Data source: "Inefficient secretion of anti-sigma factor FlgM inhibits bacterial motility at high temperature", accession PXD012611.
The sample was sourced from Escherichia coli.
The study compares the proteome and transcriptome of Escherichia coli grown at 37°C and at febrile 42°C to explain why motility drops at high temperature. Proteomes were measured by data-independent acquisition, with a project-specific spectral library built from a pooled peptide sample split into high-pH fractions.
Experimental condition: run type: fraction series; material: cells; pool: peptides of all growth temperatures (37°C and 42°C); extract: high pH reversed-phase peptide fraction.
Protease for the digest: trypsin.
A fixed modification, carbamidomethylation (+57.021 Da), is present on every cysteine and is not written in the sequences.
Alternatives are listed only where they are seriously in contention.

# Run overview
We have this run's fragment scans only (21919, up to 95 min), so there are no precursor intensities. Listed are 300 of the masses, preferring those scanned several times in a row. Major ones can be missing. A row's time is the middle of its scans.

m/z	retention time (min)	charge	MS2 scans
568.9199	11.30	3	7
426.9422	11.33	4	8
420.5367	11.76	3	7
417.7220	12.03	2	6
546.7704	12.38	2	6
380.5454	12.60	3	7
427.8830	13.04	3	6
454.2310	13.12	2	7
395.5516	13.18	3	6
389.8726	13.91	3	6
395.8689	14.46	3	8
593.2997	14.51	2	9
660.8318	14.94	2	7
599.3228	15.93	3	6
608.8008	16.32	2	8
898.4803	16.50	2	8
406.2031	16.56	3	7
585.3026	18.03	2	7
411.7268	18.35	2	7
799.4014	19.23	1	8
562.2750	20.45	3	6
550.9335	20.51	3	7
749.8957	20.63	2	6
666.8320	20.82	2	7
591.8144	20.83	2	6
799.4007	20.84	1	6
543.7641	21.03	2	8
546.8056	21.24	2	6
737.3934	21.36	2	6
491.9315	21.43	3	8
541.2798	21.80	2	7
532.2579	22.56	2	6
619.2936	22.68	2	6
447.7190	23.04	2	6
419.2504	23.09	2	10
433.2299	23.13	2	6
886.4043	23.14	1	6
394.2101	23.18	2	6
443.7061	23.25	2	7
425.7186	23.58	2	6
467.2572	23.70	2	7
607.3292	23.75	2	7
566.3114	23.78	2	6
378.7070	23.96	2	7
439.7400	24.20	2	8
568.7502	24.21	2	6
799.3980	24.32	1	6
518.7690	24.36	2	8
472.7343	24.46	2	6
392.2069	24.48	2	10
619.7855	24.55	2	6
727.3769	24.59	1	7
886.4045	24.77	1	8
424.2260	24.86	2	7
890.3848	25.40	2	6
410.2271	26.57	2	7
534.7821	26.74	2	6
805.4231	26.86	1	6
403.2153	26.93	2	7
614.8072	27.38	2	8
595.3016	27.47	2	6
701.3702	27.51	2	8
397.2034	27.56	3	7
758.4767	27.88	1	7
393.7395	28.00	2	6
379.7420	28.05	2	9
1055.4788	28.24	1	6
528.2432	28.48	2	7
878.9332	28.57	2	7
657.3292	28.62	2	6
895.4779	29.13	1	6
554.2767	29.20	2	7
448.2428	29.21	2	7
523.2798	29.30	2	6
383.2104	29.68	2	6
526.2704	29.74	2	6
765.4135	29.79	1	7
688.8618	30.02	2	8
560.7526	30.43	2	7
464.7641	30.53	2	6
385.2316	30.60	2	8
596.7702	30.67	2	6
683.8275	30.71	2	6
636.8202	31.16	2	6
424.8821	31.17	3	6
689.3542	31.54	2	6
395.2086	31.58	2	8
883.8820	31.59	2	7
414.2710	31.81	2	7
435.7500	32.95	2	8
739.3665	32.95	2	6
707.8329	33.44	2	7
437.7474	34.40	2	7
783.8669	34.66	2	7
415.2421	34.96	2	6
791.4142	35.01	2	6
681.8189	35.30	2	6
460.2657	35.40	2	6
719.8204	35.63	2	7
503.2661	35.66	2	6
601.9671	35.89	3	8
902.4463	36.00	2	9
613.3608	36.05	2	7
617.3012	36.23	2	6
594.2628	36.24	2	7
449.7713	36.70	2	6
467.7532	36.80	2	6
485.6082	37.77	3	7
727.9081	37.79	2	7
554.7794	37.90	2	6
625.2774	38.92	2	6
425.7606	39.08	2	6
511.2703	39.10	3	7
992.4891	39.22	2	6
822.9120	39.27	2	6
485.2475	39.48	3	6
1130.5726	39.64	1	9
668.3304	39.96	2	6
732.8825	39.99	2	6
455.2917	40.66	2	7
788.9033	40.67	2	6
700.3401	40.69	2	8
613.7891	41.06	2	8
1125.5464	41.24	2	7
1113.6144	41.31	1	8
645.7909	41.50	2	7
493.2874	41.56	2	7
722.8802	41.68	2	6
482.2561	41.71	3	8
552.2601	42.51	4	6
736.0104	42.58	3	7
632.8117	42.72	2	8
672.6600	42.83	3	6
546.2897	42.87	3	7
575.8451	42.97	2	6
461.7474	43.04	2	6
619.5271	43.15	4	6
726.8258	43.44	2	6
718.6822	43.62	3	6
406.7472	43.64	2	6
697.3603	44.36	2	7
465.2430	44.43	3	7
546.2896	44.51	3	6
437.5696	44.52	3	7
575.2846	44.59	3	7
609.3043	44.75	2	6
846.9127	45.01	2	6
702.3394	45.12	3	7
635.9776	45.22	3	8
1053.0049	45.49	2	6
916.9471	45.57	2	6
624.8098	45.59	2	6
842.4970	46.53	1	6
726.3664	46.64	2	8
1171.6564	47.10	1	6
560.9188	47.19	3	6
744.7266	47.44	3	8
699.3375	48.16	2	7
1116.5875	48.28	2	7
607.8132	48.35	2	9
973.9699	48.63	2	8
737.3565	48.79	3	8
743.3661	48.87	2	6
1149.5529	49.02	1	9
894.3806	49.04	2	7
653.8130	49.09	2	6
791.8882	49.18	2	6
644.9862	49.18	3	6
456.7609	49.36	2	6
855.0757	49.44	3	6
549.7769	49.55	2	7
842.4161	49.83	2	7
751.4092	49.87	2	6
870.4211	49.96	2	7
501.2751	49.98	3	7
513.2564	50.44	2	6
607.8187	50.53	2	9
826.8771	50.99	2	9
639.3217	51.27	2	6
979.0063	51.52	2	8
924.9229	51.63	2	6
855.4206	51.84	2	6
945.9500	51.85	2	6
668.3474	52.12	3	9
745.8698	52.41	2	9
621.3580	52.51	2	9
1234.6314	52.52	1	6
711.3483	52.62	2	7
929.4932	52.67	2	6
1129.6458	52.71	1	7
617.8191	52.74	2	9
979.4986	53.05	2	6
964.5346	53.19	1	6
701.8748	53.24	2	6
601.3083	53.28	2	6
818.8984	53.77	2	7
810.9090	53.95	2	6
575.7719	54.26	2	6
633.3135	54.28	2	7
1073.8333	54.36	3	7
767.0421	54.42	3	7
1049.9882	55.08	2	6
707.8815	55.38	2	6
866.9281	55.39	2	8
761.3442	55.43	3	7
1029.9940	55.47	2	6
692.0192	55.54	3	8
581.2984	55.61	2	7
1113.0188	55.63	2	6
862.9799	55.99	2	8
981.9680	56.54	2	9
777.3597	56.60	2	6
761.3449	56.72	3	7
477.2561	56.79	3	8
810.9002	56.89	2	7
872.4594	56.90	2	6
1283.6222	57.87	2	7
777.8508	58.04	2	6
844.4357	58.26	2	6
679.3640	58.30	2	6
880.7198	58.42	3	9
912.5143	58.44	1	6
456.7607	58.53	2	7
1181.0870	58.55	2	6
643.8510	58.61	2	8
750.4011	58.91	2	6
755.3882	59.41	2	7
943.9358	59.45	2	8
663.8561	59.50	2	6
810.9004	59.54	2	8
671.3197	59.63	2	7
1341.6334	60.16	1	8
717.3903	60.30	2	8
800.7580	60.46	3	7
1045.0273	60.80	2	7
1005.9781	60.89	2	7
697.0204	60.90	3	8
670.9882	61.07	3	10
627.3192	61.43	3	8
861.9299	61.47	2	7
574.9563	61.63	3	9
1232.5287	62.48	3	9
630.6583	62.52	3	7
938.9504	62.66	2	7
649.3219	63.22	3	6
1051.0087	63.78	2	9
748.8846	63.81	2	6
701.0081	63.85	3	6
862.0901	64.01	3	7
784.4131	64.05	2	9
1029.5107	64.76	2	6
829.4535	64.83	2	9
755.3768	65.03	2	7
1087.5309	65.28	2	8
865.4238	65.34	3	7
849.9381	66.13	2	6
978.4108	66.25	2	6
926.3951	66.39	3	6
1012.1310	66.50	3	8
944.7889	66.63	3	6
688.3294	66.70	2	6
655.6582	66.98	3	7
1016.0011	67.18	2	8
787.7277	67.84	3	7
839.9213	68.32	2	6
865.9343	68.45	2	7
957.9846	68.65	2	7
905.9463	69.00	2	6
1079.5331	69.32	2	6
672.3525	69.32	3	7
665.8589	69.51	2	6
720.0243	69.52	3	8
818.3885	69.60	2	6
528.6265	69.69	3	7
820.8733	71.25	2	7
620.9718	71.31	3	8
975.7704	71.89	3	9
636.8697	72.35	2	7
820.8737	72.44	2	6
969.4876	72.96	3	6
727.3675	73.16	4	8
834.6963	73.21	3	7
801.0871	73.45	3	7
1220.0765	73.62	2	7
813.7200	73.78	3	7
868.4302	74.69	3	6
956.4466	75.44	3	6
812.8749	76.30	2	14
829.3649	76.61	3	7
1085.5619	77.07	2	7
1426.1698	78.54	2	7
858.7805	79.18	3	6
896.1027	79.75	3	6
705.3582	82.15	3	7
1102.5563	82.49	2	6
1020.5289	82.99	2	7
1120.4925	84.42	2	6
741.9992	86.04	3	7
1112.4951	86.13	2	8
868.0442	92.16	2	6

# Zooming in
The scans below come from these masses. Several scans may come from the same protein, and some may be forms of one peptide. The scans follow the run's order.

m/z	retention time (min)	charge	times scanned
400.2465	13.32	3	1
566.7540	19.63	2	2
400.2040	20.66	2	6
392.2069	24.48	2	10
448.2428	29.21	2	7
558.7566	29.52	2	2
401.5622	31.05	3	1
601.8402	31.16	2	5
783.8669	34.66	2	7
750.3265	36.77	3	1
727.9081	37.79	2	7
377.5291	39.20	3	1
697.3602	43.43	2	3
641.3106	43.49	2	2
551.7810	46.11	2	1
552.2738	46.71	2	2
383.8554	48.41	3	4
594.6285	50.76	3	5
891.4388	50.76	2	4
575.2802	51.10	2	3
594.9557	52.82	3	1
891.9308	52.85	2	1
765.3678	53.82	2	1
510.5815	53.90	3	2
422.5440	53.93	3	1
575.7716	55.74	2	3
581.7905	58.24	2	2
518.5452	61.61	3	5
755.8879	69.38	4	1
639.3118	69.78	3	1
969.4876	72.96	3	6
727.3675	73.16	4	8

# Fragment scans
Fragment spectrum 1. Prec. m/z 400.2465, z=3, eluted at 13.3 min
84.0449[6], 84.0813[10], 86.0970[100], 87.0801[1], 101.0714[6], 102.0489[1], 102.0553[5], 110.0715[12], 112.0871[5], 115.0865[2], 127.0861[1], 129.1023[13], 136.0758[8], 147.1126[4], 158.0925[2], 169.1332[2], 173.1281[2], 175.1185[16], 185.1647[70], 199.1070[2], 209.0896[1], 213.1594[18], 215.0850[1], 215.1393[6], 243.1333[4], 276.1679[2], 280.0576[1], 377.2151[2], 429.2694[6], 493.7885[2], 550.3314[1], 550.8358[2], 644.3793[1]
Annotation: y1 +R at 175.1185, y2 +T at 276.1679, y3 +T at 377.2151, y7++ at 429.2694, y8++ +E at 493.7885, y9++ +I at 550.3314, b2 +VI at 213.1594, y1-NH3 at 158.0925, y5-NH3 at 644.3793, a2 at 185.1647, IE-CO internal at 215.1393, IE internal at 243.1333, E-H2O immonium at 84.0449, K-NH3 immonium at 84.0813, L/I immonium at 86.0970, E immonium at 102.0553, R-NH3 immonium at 112.0871, y9++ isotope at 550.8358
Peptide call: VIEPVKRTTR
ID confidence: secure
From: Tryptophanase (tnaA, P0A853)

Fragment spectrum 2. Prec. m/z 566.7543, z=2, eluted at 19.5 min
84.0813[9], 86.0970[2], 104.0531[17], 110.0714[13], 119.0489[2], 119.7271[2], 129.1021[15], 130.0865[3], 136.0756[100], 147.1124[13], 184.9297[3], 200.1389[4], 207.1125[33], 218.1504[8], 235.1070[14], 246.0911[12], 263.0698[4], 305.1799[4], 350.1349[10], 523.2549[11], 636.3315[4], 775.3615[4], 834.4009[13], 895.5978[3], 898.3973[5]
Annotation: y1 +K at 147.1124, y2 +A at 218.1504, y3 +S at 305.1799, y5 +AM[+15.9949] at 523.2549, y6 +L at 636.3315, y8 +DM[+15.9949] at 898.3973, b2 +YA at 235.1070, b3 +D at 350.1349, y1-H2O at 129.1021, y1-NH3 at 130.0865, y2-H2O at 200.1389, y8-CH4SO at 834.4009, a2 at 207.1125, DM[+15.9949] internal at 263.0698, K-NH3 immonium at 84.0813, L/I immonium at 86.0970, M immonium at 104.0531, Y immonium at 136.0756
Peptide call: YADM[+15.9949]LAM[+15.9949]SAK
ID confidence: secure
From: Tryptophanase (tnaA, P0A853)

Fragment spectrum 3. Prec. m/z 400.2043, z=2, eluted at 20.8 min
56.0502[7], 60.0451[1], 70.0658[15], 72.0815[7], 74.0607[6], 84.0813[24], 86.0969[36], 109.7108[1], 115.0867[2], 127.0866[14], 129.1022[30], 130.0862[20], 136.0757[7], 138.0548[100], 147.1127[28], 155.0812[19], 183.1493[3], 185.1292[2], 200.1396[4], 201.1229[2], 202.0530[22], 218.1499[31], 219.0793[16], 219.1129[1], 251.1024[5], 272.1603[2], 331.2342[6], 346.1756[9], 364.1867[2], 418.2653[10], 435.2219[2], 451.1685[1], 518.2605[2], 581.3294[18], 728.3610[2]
Annotation: y1 +K at 147.1127, y2 +A at 218.1499, y3 +I at 331.2342, y4 +S at 418.2653, y5 +Y at 581.3294, y6 +M[+15.9949] at 728.3610, b2 +AM[+15.9949] at 219.0793, y1-H2O at 129.1022, y1-NH3 at 130.0862, y2-H2O at 200.1396, y2-NH3 at 201.1229, b2-CH4SO at 155.0812, b4-H2O at 451.1685, b5-CH4SO at 518.2605, SIA internal at 272.1603, YSI-H2O internal at 346.1756, YSI internal at 364.1867, YSIA internal at 435.2219, S immonium at 60.0451, K-NH3 immonium at 84.0813, L/I immonium at 86.0969, Y immonium at 136.0757
Peptide call: AM[+15.9949]YSIAK
ID confidence: secure
From: Tryptophanase (tnaA, P0A853)

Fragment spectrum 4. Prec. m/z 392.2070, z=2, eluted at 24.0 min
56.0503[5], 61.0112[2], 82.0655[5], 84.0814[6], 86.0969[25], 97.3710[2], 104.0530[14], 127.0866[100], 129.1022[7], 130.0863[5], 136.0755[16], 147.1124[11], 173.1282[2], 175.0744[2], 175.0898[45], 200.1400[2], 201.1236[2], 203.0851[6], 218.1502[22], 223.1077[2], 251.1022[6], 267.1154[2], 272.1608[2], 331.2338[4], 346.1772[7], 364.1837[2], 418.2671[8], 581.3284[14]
Compared with scan 3, this peptide measures about 15.99 Da lighter. The peaks in common include scan 3's y1, y2, y3, y4 and y5. Shifted by that mass: scan 3's b2 to 203.0851.
Annotation: y1 +K at 147.1124, y2 +A at 218.1502, y3 +I at 331.2338, y4 +S at 418.2671, y5 +Y at 581.3284, b2 +AM at 203.0851, y1-H2O at 129.1022, y1-NH3 at 130.0863, y2-H2O at 200.1400, y2-NH3 at 201.1236, a2 at 175.0898, YS-CO internal at 223.1077, YS internal at 251.1022, SIA internal at 272.1608, YSI-H2O internal at 346.1772, YSI internal at 364.1837, K-NH3 immonium at 84.0814, L/I immonium at 86.0969, M immonium at 104.0530, Y immonium at 136.0755
Peptide call: AMYSIAK
ID confidence: secure
From: Tryptophanase (tnaA, P0A853)

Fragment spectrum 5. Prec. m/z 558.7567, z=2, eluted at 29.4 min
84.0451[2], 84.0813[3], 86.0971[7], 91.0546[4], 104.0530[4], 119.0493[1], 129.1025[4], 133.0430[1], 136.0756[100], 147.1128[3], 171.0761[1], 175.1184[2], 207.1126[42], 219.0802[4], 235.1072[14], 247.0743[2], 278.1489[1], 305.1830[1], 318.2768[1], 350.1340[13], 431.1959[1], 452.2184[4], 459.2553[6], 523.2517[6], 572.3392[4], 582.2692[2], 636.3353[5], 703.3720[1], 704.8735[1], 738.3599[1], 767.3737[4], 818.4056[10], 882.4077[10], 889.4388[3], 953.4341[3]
Compared with scan 2, this peptide measures about 16.00 Da lighter. Recurring here: scan 2's b2, b3, y1, y3, y5 and y6. Moved by the same mass: that scan's y8 to 882.4077.
Annotation: y1 +K at 147.1128, y3 +SA at 305.1830, y4 +M[+15.9949] at 452.2184, y5 +A at 523.2517, y6 +L at 636.3353, y7 +M at 767.3737, y8 +D at 882.4077, y9 +A at 953.4341, b2 +YA at 235.1072, b3 +D at 350.1340, y1-H2O at 129.1025, y5-CH4SO at 459.2553, y6-CH4SO at 572.3392, y8-CH4SO at 818.4056, y9-CH4SO at 889.4388, a2 at 207.1126, AM[+15.9949] internal at 219.0802, DM internal at 247.0743, ADML internal at 431.1959, K-NH3 immonium at 84.0813, L/I immonium at 86.0971, M immonium at 104.0530, Y immonium at 136.0756
Peptide call: YADMLAM[+15.9949]SAK
ID confidence: secure
From: Tryptophanase (tnaA, P0A853)

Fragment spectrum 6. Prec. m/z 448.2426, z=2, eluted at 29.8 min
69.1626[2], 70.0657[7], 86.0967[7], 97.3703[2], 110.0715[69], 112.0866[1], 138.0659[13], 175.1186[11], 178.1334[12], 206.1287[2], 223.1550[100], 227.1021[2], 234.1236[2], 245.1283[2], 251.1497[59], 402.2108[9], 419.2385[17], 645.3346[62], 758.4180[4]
Annotation: y1 +R at 175.1186, y3 +PF at 419.2385, y5 +PE at 645.3346, y6 +L at 758.4180, b2 +HL at 251.1497, y3-NH3 at 402.2108, a2 at 223.1550, PE internal at 227.1021, PF internal at 245.1283, P immonium at 70.0657, L/I immonium at 86.0967, H immonium at 110.0715, R-NH3 immonium at 112.0866
Peptide call: HLPEPFR
ID confidence: secure
From: Tryptophanase (tnaA, P0A853)

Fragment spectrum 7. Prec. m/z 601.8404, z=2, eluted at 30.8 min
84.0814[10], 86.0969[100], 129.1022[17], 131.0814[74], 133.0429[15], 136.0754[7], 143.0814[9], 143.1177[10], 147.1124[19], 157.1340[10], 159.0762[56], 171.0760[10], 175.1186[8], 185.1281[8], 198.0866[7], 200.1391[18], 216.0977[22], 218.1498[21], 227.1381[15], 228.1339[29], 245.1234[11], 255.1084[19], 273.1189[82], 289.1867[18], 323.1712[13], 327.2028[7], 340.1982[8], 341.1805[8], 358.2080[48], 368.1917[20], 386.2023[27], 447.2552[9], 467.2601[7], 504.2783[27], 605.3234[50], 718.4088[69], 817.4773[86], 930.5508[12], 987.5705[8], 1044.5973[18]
Annotation: y1 +K at 147.1124, y2 +A at 218.1498, y3 +A at 289.1867, y5 +SA at 447.2552, y6 +G at 504.2783, y7 +T at 605.3234, y8 +L at 718.4088, y9 +V at 817.4773, y12 +GGI at 1044.5973, b2 +SA at 159.0762, b3 +G at 216.0977, b4 +G at 273.1189, b5 +I at 386.2023, y1-H2O at 129.1022, y2-H2O at 200.1391, b3-H2O at 198.0866, b4-H2O at 255.1084, b5-H2O at 368.1917, b6-H2O at 467.2601, a2 at 131.0814, a4 at 245.1234, a5 at 358.2080, AA internal at 143.0814, GGI internal at 228.1339, GGIV internal at 327.2028, K-NH3 immonium at 84.0814, L/I immonium at 86.0969
Peptide call: SAGGIVLTGSAAAK
ID confidence: secure
From: Co-chaperonin GroES (groES, P0A6G1)

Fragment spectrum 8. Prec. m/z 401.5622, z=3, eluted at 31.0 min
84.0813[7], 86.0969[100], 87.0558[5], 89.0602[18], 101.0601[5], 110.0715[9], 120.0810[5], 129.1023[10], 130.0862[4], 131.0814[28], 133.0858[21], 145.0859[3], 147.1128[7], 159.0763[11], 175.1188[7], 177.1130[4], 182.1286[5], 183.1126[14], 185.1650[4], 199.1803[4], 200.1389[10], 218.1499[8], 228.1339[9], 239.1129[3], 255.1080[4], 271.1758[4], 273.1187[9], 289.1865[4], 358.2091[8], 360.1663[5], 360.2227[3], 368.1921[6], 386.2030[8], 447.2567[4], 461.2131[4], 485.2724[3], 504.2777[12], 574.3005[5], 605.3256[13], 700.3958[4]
Same neutral mass as scan 7, in a different charge state and at about the same time. Shared peaks include that scan's b4, b5, y1, y2, y3, y5, y6 and y7.
Annotation: y1 +K at 147.1128, y2 +A at 218.1499, y3 +A at 289.1865, y4 +A at 360.2227, y5 +S at 447.2567, y6 +G at 504.2777, y7 +T at 605.3256, b2 +SA at 159.0763, b4 +GG at 273.1187, b5 +I at 386.2030, b6 +V at 485.2724, y1-H2O at 129.1023, y1-NH3 at 130.0862, y2-H2O at 200.1389, y3-H2O at 271.1758, y8-H2O at 700.3958, b4-H2O at 255.1080, b5-H2O at 368.1921, a2 at 131.0814, a5 at 358.2091, GGI internal at 228.1339, K-NH3 immonium at 84.0813, L/I immonium at 86.0969
Peptide call: SAGGIVLTGSAAAK
ID confidence: secure
From: Co-chaperonin GroES (groES, P0A6G1)

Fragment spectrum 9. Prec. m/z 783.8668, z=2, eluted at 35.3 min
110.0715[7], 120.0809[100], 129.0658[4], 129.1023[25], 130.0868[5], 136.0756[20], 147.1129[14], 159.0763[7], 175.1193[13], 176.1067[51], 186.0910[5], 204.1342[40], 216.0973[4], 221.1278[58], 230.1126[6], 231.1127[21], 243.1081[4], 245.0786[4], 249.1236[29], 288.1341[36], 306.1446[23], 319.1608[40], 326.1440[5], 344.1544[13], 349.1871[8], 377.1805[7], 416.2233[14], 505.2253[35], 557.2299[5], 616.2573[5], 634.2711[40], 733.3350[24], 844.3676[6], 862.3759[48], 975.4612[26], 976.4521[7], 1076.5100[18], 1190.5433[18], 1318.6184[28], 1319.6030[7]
Annotation: none
Peptide call: no confident match

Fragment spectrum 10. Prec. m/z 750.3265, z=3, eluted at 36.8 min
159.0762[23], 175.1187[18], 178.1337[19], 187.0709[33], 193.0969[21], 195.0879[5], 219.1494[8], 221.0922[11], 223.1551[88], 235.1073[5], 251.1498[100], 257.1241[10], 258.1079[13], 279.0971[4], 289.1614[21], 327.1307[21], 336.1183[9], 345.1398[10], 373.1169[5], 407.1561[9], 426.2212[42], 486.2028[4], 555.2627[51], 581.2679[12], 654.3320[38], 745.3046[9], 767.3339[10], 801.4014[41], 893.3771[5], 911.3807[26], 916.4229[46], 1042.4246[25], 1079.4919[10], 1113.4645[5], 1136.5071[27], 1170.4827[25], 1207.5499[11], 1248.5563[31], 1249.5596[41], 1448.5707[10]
Annotation: y1 +R at 175.1187, y2 +N at 289.1614, y3 +H at 426.2212, y4 +E at 555.2627, y5 +V at 654.3320, y6 +F at 801.4014, y7 +D at 916.4229, y8 +Y at 1079.4919, y9 +G at 1136.5071, y10 +A at 1207.5499, b2 +DA at 187.0709, b3 +A at 258.1079, b4 +S at 345.1398, b6 +VH at 581.2679, b8 +GE at 767.3339, b10 +SG at 911.3807, b11 +M at 1042.4246, b12 +A at 1113.4645, b13 +G at 1170.4827, b15 +YD at 1448.5707, b4-H2O at 327.1307, b10-H2O at 893.3771, a2 at 159.0762, GY-CO internal at 193.0969, HG internal at 195.0879, GY internal at 221.0922, YD internal at 279.0971, GYD internal at 336.1183, AGYD internal at 407.1561
Peptide call: DAASVHGESGMAGYDFVEHNR
ID confidence: secure
From: Non-specific ribonucleoside hydrolase RihC (rihC, Q8XA41)

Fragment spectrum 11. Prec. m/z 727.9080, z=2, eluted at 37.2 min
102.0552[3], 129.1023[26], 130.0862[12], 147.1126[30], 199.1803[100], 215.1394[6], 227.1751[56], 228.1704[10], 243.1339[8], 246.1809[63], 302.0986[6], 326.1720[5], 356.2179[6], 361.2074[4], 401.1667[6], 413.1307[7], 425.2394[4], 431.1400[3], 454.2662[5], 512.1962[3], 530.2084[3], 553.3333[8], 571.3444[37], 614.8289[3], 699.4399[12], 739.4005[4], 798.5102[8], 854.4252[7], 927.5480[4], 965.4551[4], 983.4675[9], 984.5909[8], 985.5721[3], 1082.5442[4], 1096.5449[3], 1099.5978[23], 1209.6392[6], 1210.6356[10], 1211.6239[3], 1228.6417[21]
Annotation: y1 +K at 147.1126, y2 +V at 246.1809, y3 +D at 361.2074, y5 +PL at 571.3444, y6 +K at 699.4399, y7 +V at 798.5102, y8 +E at 927.5480, y10 +N[+0.9840]G at 1099.5978, y11 +E at 1228.6417, y11++ at 614.8289, b2 +IL at 227.1751, b3 +E at 356.2179, b11 at 1209.6392, y1-H2O at 129.1023, y1-NH3 at 130.0862, y2-H2O at 228.1704, y5-H2O at 553.3333, y11-H2O at 1210.6356, y11-NH3 at 1211.6239, a2 at 199.1803, LE-CO internal at 215.1394, LE internal at 243.1339, EN[+0.9840]G internal at 302.0986, PLD internal at 326.1720, N[+0.9840]GEV internal at 401.1667, PLDV internal at 425.2394, EN[+0.9840]GE internal at 431.1400, EVKP internal at 454.2662, E immonium at 102.0552
Peptide call: ILEN[+0.9840]GEVKPLDVK
ID confidence: favoured
From: Co-chaperonin GroES (groES, P0A6G1), if the peptide is right

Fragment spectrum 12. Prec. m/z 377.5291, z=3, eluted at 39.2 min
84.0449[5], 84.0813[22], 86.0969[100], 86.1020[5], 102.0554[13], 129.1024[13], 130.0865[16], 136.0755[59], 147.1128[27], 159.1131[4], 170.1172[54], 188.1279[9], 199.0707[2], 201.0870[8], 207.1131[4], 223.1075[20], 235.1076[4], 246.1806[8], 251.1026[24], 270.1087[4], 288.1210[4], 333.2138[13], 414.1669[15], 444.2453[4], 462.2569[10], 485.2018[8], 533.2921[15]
Annotation: y1 +K at 147.1128, y2 +V at 246.1806, y3 +S at 333.2138, y4 +E at 462.2569, y5 +A at 533.2921, b2 +SY at 251.1026, b3 +Y at 414.1669, b4 +A at 485.2018, y1-H2O at 129.1024, y1-NH3 at 130.0865, y4-H2O at 444.2453, a2 at 223.1075, AE internal at 201.0870, YA-CO internal at 207.1131, YA internal at 235.1076, AES-H2O internal at 270.1087, AES internal at 288.1210, E-H2O immonium at 84.0449, K-NH3 immonium at 84.0813, L/I immonium at 86.0969, E immonium at 102.0554, Y immonium at 136.0755
Peptide call: SYYALAESVK
ID confidence: secure
From: Tryptophanase (tnaA, P0A853)

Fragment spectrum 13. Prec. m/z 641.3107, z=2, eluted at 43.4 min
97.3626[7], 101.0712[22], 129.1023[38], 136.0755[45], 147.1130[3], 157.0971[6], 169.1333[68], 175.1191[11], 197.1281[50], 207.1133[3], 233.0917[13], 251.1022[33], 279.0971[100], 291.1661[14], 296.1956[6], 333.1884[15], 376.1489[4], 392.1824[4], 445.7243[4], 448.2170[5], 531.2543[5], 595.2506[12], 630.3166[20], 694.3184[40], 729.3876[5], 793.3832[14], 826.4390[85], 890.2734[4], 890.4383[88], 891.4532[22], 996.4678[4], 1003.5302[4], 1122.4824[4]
Annotation: y1 +R at 175.1191, y3 +SA at 333.1884, y4 +D at 448.2170, y5 +M[+15.9949] at 595.2506, y6 +V at 694.3184, y7 +V at 793.3832, y8 +P at 890.4383, y8++ at 445.7243, y9 +I at 1003.5302, b2 +YD at 279.0971, b3 +I at 392.1824, y5-CH4SO at 531.2543, y6-CH4SO at 630.3166, y7-CH4SO at 729.3876, y8-CH4SO at 826.4390, a2 at 251.1022, PV-CO internal at 169.1333, PV internal at 197.1281, PVV internal at 296.1956, Y immonium at 136.0755
Peptide call: YDIPVVM[+15.9949]DSAR
ID confidence: secure
From: Tryptophanase (tnaA, P0A853)

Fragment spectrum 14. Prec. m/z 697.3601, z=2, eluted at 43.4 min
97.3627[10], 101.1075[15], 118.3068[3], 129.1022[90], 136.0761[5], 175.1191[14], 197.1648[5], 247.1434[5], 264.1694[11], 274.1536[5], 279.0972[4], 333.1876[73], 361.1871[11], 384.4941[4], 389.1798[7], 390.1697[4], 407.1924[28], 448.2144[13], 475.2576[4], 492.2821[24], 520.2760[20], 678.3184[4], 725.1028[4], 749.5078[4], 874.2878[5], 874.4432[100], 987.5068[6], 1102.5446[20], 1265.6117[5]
Against scan 13, this peptide measures about 112.10 Da heavier. The peaks in common include that scan's y1, y3 and y4.
Annotation: y1 +R at 175.1191, y3 +SA at 333.1876, y4 +D at 448.2144, y6 +VM at 678.3184, y8 +PV at 874.4432, y10 +DI at 1102.5446, y11 +Y at 1265.6117, b3 +KYD at 407.1924, b4 +I at 520.2760, b2-H2O at 274.1536, b3-H2O at 389.1798, b3-NH3 at 390.1697, a1 at 101.1075, a2 at 264.1694, a4 at 492.2821, YD internal at 279.0972, Y immonium at 136.0761
Peptide call: KYDIPVVMDSAR
ID confidence: secure
From: Tryptophanase (tnaA, P0A853)

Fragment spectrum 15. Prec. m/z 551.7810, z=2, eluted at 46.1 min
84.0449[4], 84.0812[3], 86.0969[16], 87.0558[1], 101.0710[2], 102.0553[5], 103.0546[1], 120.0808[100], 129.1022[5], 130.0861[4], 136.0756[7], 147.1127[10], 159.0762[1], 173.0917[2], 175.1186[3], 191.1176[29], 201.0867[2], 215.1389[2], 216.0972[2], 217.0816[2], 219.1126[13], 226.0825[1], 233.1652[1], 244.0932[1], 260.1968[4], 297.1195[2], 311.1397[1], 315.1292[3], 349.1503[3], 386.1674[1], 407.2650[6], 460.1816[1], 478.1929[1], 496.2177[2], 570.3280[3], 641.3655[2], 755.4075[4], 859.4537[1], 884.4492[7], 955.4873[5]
Annotation: y1 +K at 147.1127, y2 +I at 260.1968, y3 +F at 407.2650, y4 +Y at 570.3280, y5 +A at 641.3655, y6 +N at 755.4075, y7 +E at 884.4492, y8 +A at 955.4873, b2 +FA at 219.1126, y1-H2O at 129.1022, y1-NH3 at 130.0861, a2 at 191.1176, AE-CO internal at 173.0917, AE internal at 201.0867, EN-CO internal at 216.0972, EN-H2O internal at 226.0825, EN internal at 244.0932, AEN-H2O internal at 297.1195, YF internal at 311.1397, AEN internal at 315.1292, NAY internal at 349.1503, AENA internal at 386.1674, ENAY internal at 478.1929, NAYF internal at 496.2177, E-H2O immonium at 84.0449, K-NH3 immonium at 84.0812, L/I immonium at 86.0969, N immonium at 87.0558, E immonium at 102.0553, F immonium at 120.0808, Y immonium at 136.0756
Peptide call: FAENAYFIK
ID confidence: secure
From: Tryptophanase (tnaA, P0A853)

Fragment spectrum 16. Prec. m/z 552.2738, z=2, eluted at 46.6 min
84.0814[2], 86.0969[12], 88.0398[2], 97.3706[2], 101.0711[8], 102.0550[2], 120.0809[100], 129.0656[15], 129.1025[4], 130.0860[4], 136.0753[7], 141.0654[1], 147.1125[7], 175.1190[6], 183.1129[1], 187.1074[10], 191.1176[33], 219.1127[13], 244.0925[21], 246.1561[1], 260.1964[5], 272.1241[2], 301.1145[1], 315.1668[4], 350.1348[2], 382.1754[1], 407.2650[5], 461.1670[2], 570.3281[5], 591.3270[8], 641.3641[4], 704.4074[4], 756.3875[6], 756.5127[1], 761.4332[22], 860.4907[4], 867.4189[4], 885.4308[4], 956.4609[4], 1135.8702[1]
Against scan 15, this peptide measures about 0.99 Da heavier. Recurring here: scan 15's b2, y1, y2, y3, y4 and y5. Moved by the same mass: scan 15's y6 to 756.3875, y7 to 885.4308, y8 to 956.4609.
Annotation: y1 +K at 147.1125, y2 +I at 260.1964, y3 +F at 407.2650, y4 +Y at 570.3281, y5 +A at 641.3641, y6 +N[+0.9840] at 756.3875, y7 +E at 885.4308, y8 +A at 956.4609, b2 +FA at 219.1127, y1-H2O at 129.1025, y1-NH3 at 130.0860, y7-H2O at 867.4189, a2 at 191.1176, N[+0.9840]AY internal at 350.1348, AYF internal at 382.1754, K-NH3 immonium at 84.0814, L/I immonium at 86.0969, E immonium at 102.0550, F immonium at 120.0809, Y immonium at 136.0753
Peptide call: FAEN[+0.9840]AYFIK
ID confidence: secure
From: Tryptophanase (tnaA, P0A853)

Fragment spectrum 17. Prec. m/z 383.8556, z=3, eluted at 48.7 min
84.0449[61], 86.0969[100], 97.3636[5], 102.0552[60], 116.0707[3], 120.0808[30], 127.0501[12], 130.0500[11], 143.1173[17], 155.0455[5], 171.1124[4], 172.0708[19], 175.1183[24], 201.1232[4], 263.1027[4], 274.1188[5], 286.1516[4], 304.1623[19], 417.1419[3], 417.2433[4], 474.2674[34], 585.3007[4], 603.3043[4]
Annotation: y1 +R at 175.1183, y2 +E at 304.1623, y3 +L at 417.2433, y4 +G at 474.2674, y5 +E at 603.3043, b2 +GN at 172.0708, y2-H2O at 286.1516, y5-H2O at 585.3007, b2-NH3 at 155.0455, b4-NH3 at 417.1419, GL-CO internal at 143.1173, GL internal at 171.1124, FD internal at 263.1027, E-H2O immonium at 84.0449, L/I immonium at 86.0969, E immonium at 102.0552, F immonium at 120.0808
Peptide call: GNFDLEGLER
ID confidence: secure
From: Tryptophanase (tnaA, P0A853)

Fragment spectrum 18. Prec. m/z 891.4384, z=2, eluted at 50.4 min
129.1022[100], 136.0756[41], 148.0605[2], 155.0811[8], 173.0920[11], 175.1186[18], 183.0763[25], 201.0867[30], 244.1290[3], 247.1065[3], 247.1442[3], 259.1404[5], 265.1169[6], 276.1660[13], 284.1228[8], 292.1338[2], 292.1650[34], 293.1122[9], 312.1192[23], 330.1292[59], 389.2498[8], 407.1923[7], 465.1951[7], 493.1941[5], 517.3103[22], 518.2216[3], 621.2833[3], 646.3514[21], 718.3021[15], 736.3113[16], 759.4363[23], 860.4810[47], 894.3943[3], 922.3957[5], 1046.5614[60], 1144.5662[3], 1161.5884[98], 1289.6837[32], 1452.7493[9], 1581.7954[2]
Annotation: y1 +R at 175.1186, y2 +T at 276.1660, y3 +I at 389.2498, y4 +Q at 517.3103, y5 +E at 646.3514, y6 +I at 759.4363, y7 +T at 860.4810, y8 +W at 1046.5614, y9 +D at 1161.5884, y10 +K at 1289.6837, y11 +Y at 1452.7493, y12 +E at 1581.7954, b2 +EA at 201.0867, b3 +E at 330.1292, b4 +Y at 493.1941, b5 +K at 621.2833, b6 +D at 736.3113, b7 +W at 922.3957, y2-NH3 at 259.1404, y9-NH3 at 1144.5662, b2-H2O at 183.0763, b3-H2O at 312.1192, b6-H2O at 718.3021, a2 at 173.0920, a4 at 465.1951, a7 at 894.3943, KD internal at 244.1290, EY-CO internal at 265.1169, YK internal at 292.1650, EY internal at 293.1122, YKD internal at 407.1923, Y immonium at 136.0756
Peptide call: EAEYKDWTIEQITR
ID confidence: secure
From: Tryptophanase (tnaA, P0A853)

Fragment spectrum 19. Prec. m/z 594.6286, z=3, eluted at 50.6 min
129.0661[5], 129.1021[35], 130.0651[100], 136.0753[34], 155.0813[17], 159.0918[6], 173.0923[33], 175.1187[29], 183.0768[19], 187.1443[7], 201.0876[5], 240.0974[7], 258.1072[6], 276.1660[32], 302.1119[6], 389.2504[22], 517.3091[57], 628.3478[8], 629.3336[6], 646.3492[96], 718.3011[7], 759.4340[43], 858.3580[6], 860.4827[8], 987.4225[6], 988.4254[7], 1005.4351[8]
The same neutral mass as scan 18, in a different charge state and at about the same time. Shared peaks include that scan's b2, y1, y2, y3, y4, y5, y6 and y7.
Annotation: y1 +R at 175.1187, y2 +T at 276.1660, y3 +I at 389.2504, y4 +Q at 517.3091, y5 +E at 646.3492, y6 +I at 759.4340, y7 +T at 860.4827, b2 +EA at 201.0876, b2-H2O at 183.0768, b6-H2O at 718.3011, b8-H2O at 1005.4351, a2 at 173.0923, EQ-H2O internal at 240.0974, EQ internal at 258.1072, DW internal at 302.1119, Y immonium at 136.0753, W immonium at 159.0918
Peptide call: EAEYKDWTIEQITR
ID confidence: secure
From: Tryptophanase (tnaA, P0A853)

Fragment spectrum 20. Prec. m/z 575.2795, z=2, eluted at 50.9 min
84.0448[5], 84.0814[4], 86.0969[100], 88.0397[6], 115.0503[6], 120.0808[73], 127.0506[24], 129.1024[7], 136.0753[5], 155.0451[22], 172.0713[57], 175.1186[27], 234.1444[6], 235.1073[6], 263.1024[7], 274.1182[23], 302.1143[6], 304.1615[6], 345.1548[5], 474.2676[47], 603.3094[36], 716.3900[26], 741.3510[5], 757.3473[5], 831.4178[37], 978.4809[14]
Same neutral mass as scan 17, in a different charge state, but 2 min later. Shared peaks include that scan's b2, y1, y2, y4 and y5.
Annotation: y1 +R at 175.1186, y2 +E at 304.1615, y4 +GL at 474.2676, y5 +E at 603.3094, y6 +L at 716.3900, y7 +D at 831.4178, y8 +F at 978.4809, b2 +GN at 172.0713, b2-NH3 at 155.0451, b3-NH3 at 302.1143, FD-CO internal at 235.1073, FD internal at 263.1024, E-H2O immonium at 84.0448, L/I immonium at 86.0969, D immonium at 88.0397, F immonium at 120.0808
Peptide call: GNFDLEGLER
ID confidence: secure
From: Tryptophanase (tnaA, P0A853)

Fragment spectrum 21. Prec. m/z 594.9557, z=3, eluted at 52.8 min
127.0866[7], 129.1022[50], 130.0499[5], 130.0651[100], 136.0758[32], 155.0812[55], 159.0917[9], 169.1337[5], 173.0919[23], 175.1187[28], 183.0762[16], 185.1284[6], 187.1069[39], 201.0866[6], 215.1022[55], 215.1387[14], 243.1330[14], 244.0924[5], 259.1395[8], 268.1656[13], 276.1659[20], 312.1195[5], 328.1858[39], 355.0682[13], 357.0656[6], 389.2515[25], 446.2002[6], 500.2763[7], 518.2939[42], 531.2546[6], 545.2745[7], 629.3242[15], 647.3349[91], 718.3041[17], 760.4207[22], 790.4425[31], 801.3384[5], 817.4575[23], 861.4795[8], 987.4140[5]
Against scan 19, this peptide measures about 0.98 Da heavier. Recurring here: that scan's b2, y1, y2 and y3. Moved by the same mass: scan 19's y4 to 518.2939, y5 to 647.3349, y6 to 760.4207.
Annotation: y1 +R at 175.1187, y2 +T at 276.1659, y3 +I at 389.2515, y4 +Q[+0.9840] at 518.2939, y5 +E at 647.3349, y6 +I at 760.4207, b2 +EA at 201.0866, y2-NH3 at 259.1395, y5-H2O at 629.3242, b2-H2O at 183.0762, b3-H2O at 312.1195, b6-H2O at 718.3041, a2 at 173.0919, TI internal at 215.1387, IE internal at 243.1330, KDWT internal at 531.2546, Y immonium at 136.0758, W immonium at 159.0917
Peptide call: EAEYKDWTIEQ[+0.9840]ITR
ID confidence: secure
From: Tryptophanase (tnaA, P0A853)

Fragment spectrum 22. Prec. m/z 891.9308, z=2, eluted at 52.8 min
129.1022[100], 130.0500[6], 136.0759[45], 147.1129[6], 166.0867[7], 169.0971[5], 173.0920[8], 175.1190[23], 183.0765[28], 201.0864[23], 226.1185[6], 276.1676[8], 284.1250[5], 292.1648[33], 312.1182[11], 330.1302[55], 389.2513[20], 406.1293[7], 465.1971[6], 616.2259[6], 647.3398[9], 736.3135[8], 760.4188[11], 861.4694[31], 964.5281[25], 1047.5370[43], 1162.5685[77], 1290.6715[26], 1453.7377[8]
The same neutral mass as scan 21, at another charge and at about the same time. Recurring here: scan 21's b2, y1, y2, y3, y5 and y6.
Annotation: y1 +R at 175.1190, y2 +T at 276.1676, y3 +I at 389.2513, y5 +EQ[+0.9840] at 647.3398, y6 +I at 760.4188, y7 +T at 861.4694, y8 +W at 1047.5370, y9 +D at 1162.5685, y10 +K at 1290.6715, y11 +Y at 1453.7377, b2 +EA at 201.0864, b3 +E at 330.1302, b6 +YKD at 736.3135, b2-H2O at 183.0765, b3-H2O at 312.1182, a2 at 173.0920, YK internal at 292.1648, Y immonium at 136.0759
Peptide call: EAEYKDWTIEQ[+0.9840]ITR
ID confidence: secure
From: Tryptophanase (tnaA, P0A853)

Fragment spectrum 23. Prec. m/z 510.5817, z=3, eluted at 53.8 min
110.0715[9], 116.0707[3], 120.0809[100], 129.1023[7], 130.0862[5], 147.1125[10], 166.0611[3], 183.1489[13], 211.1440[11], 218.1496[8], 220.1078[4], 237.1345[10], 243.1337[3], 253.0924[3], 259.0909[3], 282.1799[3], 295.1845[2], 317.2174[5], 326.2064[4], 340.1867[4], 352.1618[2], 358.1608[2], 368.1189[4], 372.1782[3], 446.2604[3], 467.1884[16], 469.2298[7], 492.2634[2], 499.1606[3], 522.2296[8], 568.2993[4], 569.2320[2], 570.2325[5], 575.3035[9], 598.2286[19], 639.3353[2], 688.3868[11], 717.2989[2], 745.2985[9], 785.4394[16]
Annotation: y1 +K at 147.1125, y2 +A at 218.1496, y3 +V at 317.2174, y4 +E at 446.2604, y5 +E at 575.3035, y6 +L at 688.3868, y7 +P at 785.4394, b2 +VH at 237.1345, b3 +D at 352.1618, b4 +D at 467.1884, b5 +M at 598.2286, b6 +F at 745.2985, y1-H2O at 129.1023, y1-NH3 at 130.0862, a5 at 570.2325, a6 at 717.2989, PL-CO internal at 183.1489, PL internal at 211.1440, LE internal at 243.1337, HD internal at 253.0924, EE internal at 259.0909, PLE internal at 340.1867, EEV internal at 358.1608, HDD internal at 368.1189, LEE internal at 372.1782, PLEE internal at 469.2298, HDDM internal at 499.1606, PLEEV internal at 568.2993, PLEEVA internal at 639.3353, H immonium at 110.0715, F immonium at 120.0809
Peptide call: VHDDMFPLEEVAK
ID confidence: secure
From: Exodeoxyribonuclease III (xthA, P09030)

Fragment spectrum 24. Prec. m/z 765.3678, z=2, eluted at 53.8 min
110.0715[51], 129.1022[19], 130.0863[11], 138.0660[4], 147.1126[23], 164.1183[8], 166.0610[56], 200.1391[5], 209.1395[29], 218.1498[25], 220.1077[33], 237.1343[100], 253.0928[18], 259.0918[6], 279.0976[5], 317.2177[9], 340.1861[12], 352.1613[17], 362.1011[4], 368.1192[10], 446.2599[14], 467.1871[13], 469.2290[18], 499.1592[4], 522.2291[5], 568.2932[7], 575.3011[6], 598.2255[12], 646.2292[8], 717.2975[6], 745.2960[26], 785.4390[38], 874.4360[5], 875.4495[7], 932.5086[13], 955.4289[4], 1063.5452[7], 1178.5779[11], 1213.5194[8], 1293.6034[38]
Same neutral mass as scan 23, in a different charge state and at about the same time. The peaks in common include that scan's b5, b6, y1, y2, y3, y4, y5 and y7.
Annotation: y1 +K at 147.1126, y2 +A at 218.1498, y3 +V at 317.2177, y4 +E at 446.2599, y5 +E at 575.3011, y7 +PL at 785.4390, y8 +F at 932.5086, y9 +M at 1063.5452, y10 +D at 1178.5779, y11 +D at 1293.6034, b2 +VH at 237.1343, b3 +D at 352.1613, b4 +D at 467.1871, b5 +M at 598.2255, b6 +F at 745.2960, b8 +PL at 955.4289, b10 +EE at 1213.5194, y1-H2O at 129.1022, y1-NH3 at 130.0863, y2-H2O at 200.1391, a2 at 209.1395, a6 at 717.2975, HD internal at 253.0928, EE internal at 259.0918, PLE internal at 340.1861, DDM internal at 362.1011, HDD internal at 368.1192, PLEE internal at 469.2290, HDDM internal at 499.1592, PLEEV internal at 568.2932, H immonium at 110.0715
Peptide call: VHDDMFPLEEVAK
ID confidence: secure
From: Exodeoxyribonuclease III (xthA, P09030)

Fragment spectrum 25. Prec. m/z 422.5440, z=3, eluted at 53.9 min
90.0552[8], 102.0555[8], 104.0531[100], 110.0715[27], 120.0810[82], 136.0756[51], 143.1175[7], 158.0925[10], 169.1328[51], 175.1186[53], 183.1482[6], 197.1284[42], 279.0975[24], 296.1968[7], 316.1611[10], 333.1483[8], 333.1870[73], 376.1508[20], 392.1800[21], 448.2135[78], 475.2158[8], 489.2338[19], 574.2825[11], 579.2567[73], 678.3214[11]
Compared with scan 13, the neutral mass is about 16.00 Da lighter. The peaks in common include that scan's b2, b3, y1, y3 and y4. Moved by the same mass: scan 13's y5 to 579.2567, y6 to 678.3214.
Annotation: y1 +R at 175.1186, y3 +SA at 333.1870, y4 +D at 448.2135, y5 +M at 579.2567, y6 +V at 678.3214, b2 +YD at 279.0975, b3 +I at 392.1800, b4 +P at 489.2338, y1-NH3 at 158.0925, y3-NH3 at 316.1611, PV-CO internal at 169.1328, PV internal at 197.1284, PVV internal at 296.1968, M immonium at 104.0531, Y immonium at 136.0756
Peptide call: YDIPVVMDSAR
ID confidence: secure
From: Tryptophanase (tnaA, P0A853)

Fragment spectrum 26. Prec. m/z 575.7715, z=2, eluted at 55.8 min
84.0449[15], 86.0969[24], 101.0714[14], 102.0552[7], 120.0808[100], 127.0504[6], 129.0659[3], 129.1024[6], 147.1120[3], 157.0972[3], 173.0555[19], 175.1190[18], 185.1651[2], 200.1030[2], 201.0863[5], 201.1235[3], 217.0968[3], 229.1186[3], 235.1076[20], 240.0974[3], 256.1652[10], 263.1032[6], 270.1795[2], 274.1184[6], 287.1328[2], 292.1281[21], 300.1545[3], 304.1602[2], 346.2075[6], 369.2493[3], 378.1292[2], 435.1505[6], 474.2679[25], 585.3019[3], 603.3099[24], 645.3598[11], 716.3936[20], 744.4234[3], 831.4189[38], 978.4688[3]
Compared with scan 17, this peptide measures about 0.98 Da heavier. Recurring here: scan 17's y1, y2, y4 and y5. Moved by the same mass: that scan's b2 to 173.0555.
Annotation: y1 +R at 175.1190, y2 +E at 304.1602, y4 +GL at 474.2679, y5 +E at 603.3099, y6 +L at 716.3936, y7 +D at 831.4189, b2 +GN[+0.9840] at 173.0555, b4 +FD at 435.1505, y2-NH3 at 287.1328, y5-H2O at 585.3019, a3 at 292.1281, DL-CO internal at 201.1235, DL internal at 229.1186, N[+0.9840]F-CO internal at 235.1076, N[+0.9840]F internal at 263.1032, LEG internal at 300.1545, N[+0.9840]FD internal at 378.1292, E-H2O immonium at 84.0449, L/I immonium at 86.0969, E immonium at 102.0552, F immonium at 120.0808
Peptide call: GN[+0.9840]FDLEGLER
ID confidence: secure
From: Tryptophanase (tnaA, P0A853)

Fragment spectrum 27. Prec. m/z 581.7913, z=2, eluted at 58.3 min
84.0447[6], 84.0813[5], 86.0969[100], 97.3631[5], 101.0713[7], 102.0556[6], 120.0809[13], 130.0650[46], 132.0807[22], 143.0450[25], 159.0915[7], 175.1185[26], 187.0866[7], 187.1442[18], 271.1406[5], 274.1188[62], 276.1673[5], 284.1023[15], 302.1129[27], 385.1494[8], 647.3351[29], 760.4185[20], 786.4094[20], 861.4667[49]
Compared with scan 21, the neutral mass is about 620.28 Da lighter. Shared peaks include that scan's y1, y2, y5 and y6.
Annotation: y1 +R at 175.1185, y2 +T at 276.1673, y5 +EQ[+0.9840]I at 647.3351, y6 +I at 760.4185, y7 +T at 861.4667, b2 +DW at 302.1129, b2-H2O at 284.1023, b3-H2O at 385.1494, a2 at 274.1188, E-H2O immonium at 84.0447, L/I immonium at 86.0969, E immonium at 102.0556, W immonium at 159.0915
Peptide call: DWTIEQ[+0.9840]ITR
ID confidence: probable
From: Tryptophanase (tnaA, P0A853)

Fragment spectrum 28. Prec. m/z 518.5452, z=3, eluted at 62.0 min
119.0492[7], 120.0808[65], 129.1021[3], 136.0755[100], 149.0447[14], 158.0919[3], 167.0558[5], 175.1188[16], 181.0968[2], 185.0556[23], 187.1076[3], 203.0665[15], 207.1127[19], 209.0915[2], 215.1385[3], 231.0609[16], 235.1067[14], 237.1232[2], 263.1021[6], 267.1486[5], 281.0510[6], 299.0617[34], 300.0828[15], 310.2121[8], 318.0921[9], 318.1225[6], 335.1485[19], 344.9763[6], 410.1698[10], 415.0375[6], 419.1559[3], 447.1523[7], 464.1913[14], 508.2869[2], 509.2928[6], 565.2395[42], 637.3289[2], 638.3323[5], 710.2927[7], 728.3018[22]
Annotation: y1 +R at 175.1188, y2 +C at 335.1485, y3 +E at 464.1913, y4 +T at 565.2395, y5 +Y at 728.3018, b2 +DD at 231.0609, b3 +S at 318.0921, y1-NH3 at 158.0919, y2-NH3 at 318.1225, y5-H2O at 710.2927, b3-H2O at 300.0828, b4-H2O at 447.1523, a2 at 203.0665, SF-CO internal at 207.1127, SF internal at 235.1067, FD internal at 263.1021, FFD internal at 410.1698, F immonium at 120.0808, Y immonium at 136.0755
Peptide call: DDSFFDVYTECR
ID confidence: secure
From: Tryptophanase (tnaA, P0A853)

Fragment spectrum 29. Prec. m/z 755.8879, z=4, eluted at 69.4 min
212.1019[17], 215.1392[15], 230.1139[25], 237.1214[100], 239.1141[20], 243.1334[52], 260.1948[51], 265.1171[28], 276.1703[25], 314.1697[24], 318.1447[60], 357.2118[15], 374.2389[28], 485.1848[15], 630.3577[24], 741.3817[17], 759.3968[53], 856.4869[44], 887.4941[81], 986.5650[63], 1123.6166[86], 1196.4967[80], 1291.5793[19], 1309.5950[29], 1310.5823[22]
Annotation: y2 +IK at 260.1948, y3 +N at 374.2389, y6 +NAA at 630.3577, y7 +E at 759.3968, y8 +K at 887.4941, y9 +V at 986.5650, y10 +H at 1123.6166, y15++ at 856.4869, b10 at 1196.4967, b11 +I at 1309.5950, y3-NH3 at 357.2118, y7-H2O at 741.3817, b3-H2O at 318.1447, b11-H2O at 1291.5793, TQ-H2O internal at 212.1019, IE-CO internal at 215.1392, TQ internal at 230.1139, TY-CO internal at 237.1214, TH internal at 239.1141, IE internal at 243.1334, TY internal at 265.1171, FK internal at 276.1703, IEA internal at 314.1697
Peptide call: ATYTQTHMDFIIEAFKHVKENAANIK
ID confidence: probable
From: Tryptophanase (tnaA, P0A853)

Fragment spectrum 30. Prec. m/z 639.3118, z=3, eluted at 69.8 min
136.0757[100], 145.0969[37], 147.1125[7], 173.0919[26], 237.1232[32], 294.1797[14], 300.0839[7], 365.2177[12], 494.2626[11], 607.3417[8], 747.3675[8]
Annotation: y1 +K at 147.1125, y2 +F at 294.1797, y3 +A at 365.2177, y4 +E at 494.2626, y5 +I at 607.3417, b2 +AT at 173.0919, a2 at 145.0969, Y immonium at 136.0757
Peptide call: ATYTQTHMDFIIEAFK
ID confidence: probable
From: Tryptophanase (tnaA, P0A853)

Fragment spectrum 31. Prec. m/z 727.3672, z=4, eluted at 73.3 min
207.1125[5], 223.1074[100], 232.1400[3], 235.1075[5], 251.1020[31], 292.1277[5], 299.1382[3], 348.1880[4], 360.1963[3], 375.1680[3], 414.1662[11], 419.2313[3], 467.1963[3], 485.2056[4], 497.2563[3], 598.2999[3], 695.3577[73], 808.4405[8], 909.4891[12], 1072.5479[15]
Against scan 12, this peptide measures about 1775.87 Da heavier. Shared peaks include that scan's b2, b3 and b4.
Annotation: y2 +GR at 232.1400, y3 +Q at 360.1963, y4 +H at 497.2563, y5 +T at 598.2999, y6 +P at 695.3577, y7 +I at 808.4405, y8 +T at 909.4891, y9 +Y at 1072.5479, b2 +SY at 251.1020, b3 +Y at 414.1662, b4 +A at 485.2056, b4-H2O at 467.1963, a2 at 223.1074, YA-CO internal at 207.1125, YA internal at 235.1075, YQ internal at 292.1277, YALA internal at 419.2313
Peptide call: SYYALAESVKNIFGYQYTIPTHQGR
ID confidence: probable
From: Tryptophanase (tnaA, P0A853)

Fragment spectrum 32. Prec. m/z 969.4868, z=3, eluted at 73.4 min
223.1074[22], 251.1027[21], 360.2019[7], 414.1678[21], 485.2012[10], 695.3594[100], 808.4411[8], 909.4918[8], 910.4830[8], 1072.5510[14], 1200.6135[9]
Same neutral mass as scan 31, at another charge and at about the same time. The peaks in common include that scan's b2, b3, b4, y3, y6, y7, y8 and y9.
Annotation: y3 +QGR at 360.2019, y6 +PTH at 695.3594, y7 +I at 808.4411, y8 +T at 909.4918, y9 +Y at 1072.5510, y10 +Q at 1200.6135, b2 +SY at 251.1027, b3 +Y at 414.1678, b4 +A at 485.2012, a2 at 223.1074
Peptide call: SYYALAESVKNIFGYQYTIPTHQGR
ID confidence: probable
From: Tryptophanase (tnaA, P0A853)

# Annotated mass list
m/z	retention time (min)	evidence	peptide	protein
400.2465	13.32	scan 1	VIEPVKRTTR	tnaA
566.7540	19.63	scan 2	YADM[+15.9949]LAM[+15.9949]SAK	tnaA
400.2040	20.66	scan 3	AM[+15.9949]YSIAK	tnaA
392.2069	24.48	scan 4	AMYSIAK	tnaA
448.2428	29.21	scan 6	HLPEPFR	tnaA
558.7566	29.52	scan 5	YADMLAM[+15.9949]SAK	tnaA
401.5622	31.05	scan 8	SAGGIVLTGSAAAK	groES
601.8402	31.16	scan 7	SAGGIVLTGSAAAK	groES
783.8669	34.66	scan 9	unlabelled	-
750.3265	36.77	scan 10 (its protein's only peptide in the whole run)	DAASVHGESGMAGYDFVEHNR	rihC (rests on one peptide)
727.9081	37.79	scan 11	ILEN[+0.9840]GEVKPLDVK (uncertain)	groES, if the peptide is right
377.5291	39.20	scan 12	SYYALAESVK	tnaA
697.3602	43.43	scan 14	KYDIPVVMDSAR	tnaA
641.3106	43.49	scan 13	YDIPVVM[+15.9949]DSAR	tnaA
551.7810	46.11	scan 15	FAENAYFIK	tnaA
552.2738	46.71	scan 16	FAEN[+0.9840]AYFIK	tnaA
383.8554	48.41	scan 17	GNFDLEGLER	tnaA
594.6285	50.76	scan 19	EAEYKDWTIEQITR	tnaA
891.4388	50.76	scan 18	EAEYKDWTIEQITR	tnaA
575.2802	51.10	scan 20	GNFDLEGLER	tnaA
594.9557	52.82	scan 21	EAEYKDWTIEQ[+0.9840]ITR	tnaA
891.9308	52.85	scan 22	EAEYKDWTIEQ[+0.9840]ITR	tnaA
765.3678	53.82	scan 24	VHDDMFPLEEVAK	xthA
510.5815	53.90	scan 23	VHDDMFPLEEVAK	xthA
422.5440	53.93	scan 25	YDIPVVMDSAR	tnaA
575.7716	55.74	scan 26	GN[+0.9840]FDLEGLER	tnaA
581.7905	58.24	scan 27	DWTIEQ[+0.9840]ITR	tnaA
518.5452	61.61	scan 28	DDSFFDVYTECR	tnaA
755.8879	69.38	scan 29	ATYTQTHMDFIIEAFKHVKENAANIK	tnaA
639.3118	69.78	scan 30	ATYTQTHMDFIIEAFK	tnaA
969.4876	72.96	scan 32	SYYALAESVKNIFGYQYTIPTHQGR	tnaA
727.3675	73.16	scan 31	SYYALAESVKNIFGYQYTIPTHQGR	tnaA

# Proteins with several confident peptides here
- Scans 1, 2, 3, 4, 5, 6, 12, 13, 14, 15, 16, 17, 18, 19, 20, 21, 22, 25, 26, 27, 28, 29, 30, 31 and 32: 15 peptides of Tryptophanase (tnaA, P0A853). These scans cover residues 6-12, 15-24, 79-103, 169-178, 212-239, 242-255, 260-269, 284-295 and 425-450 of its 471 residues.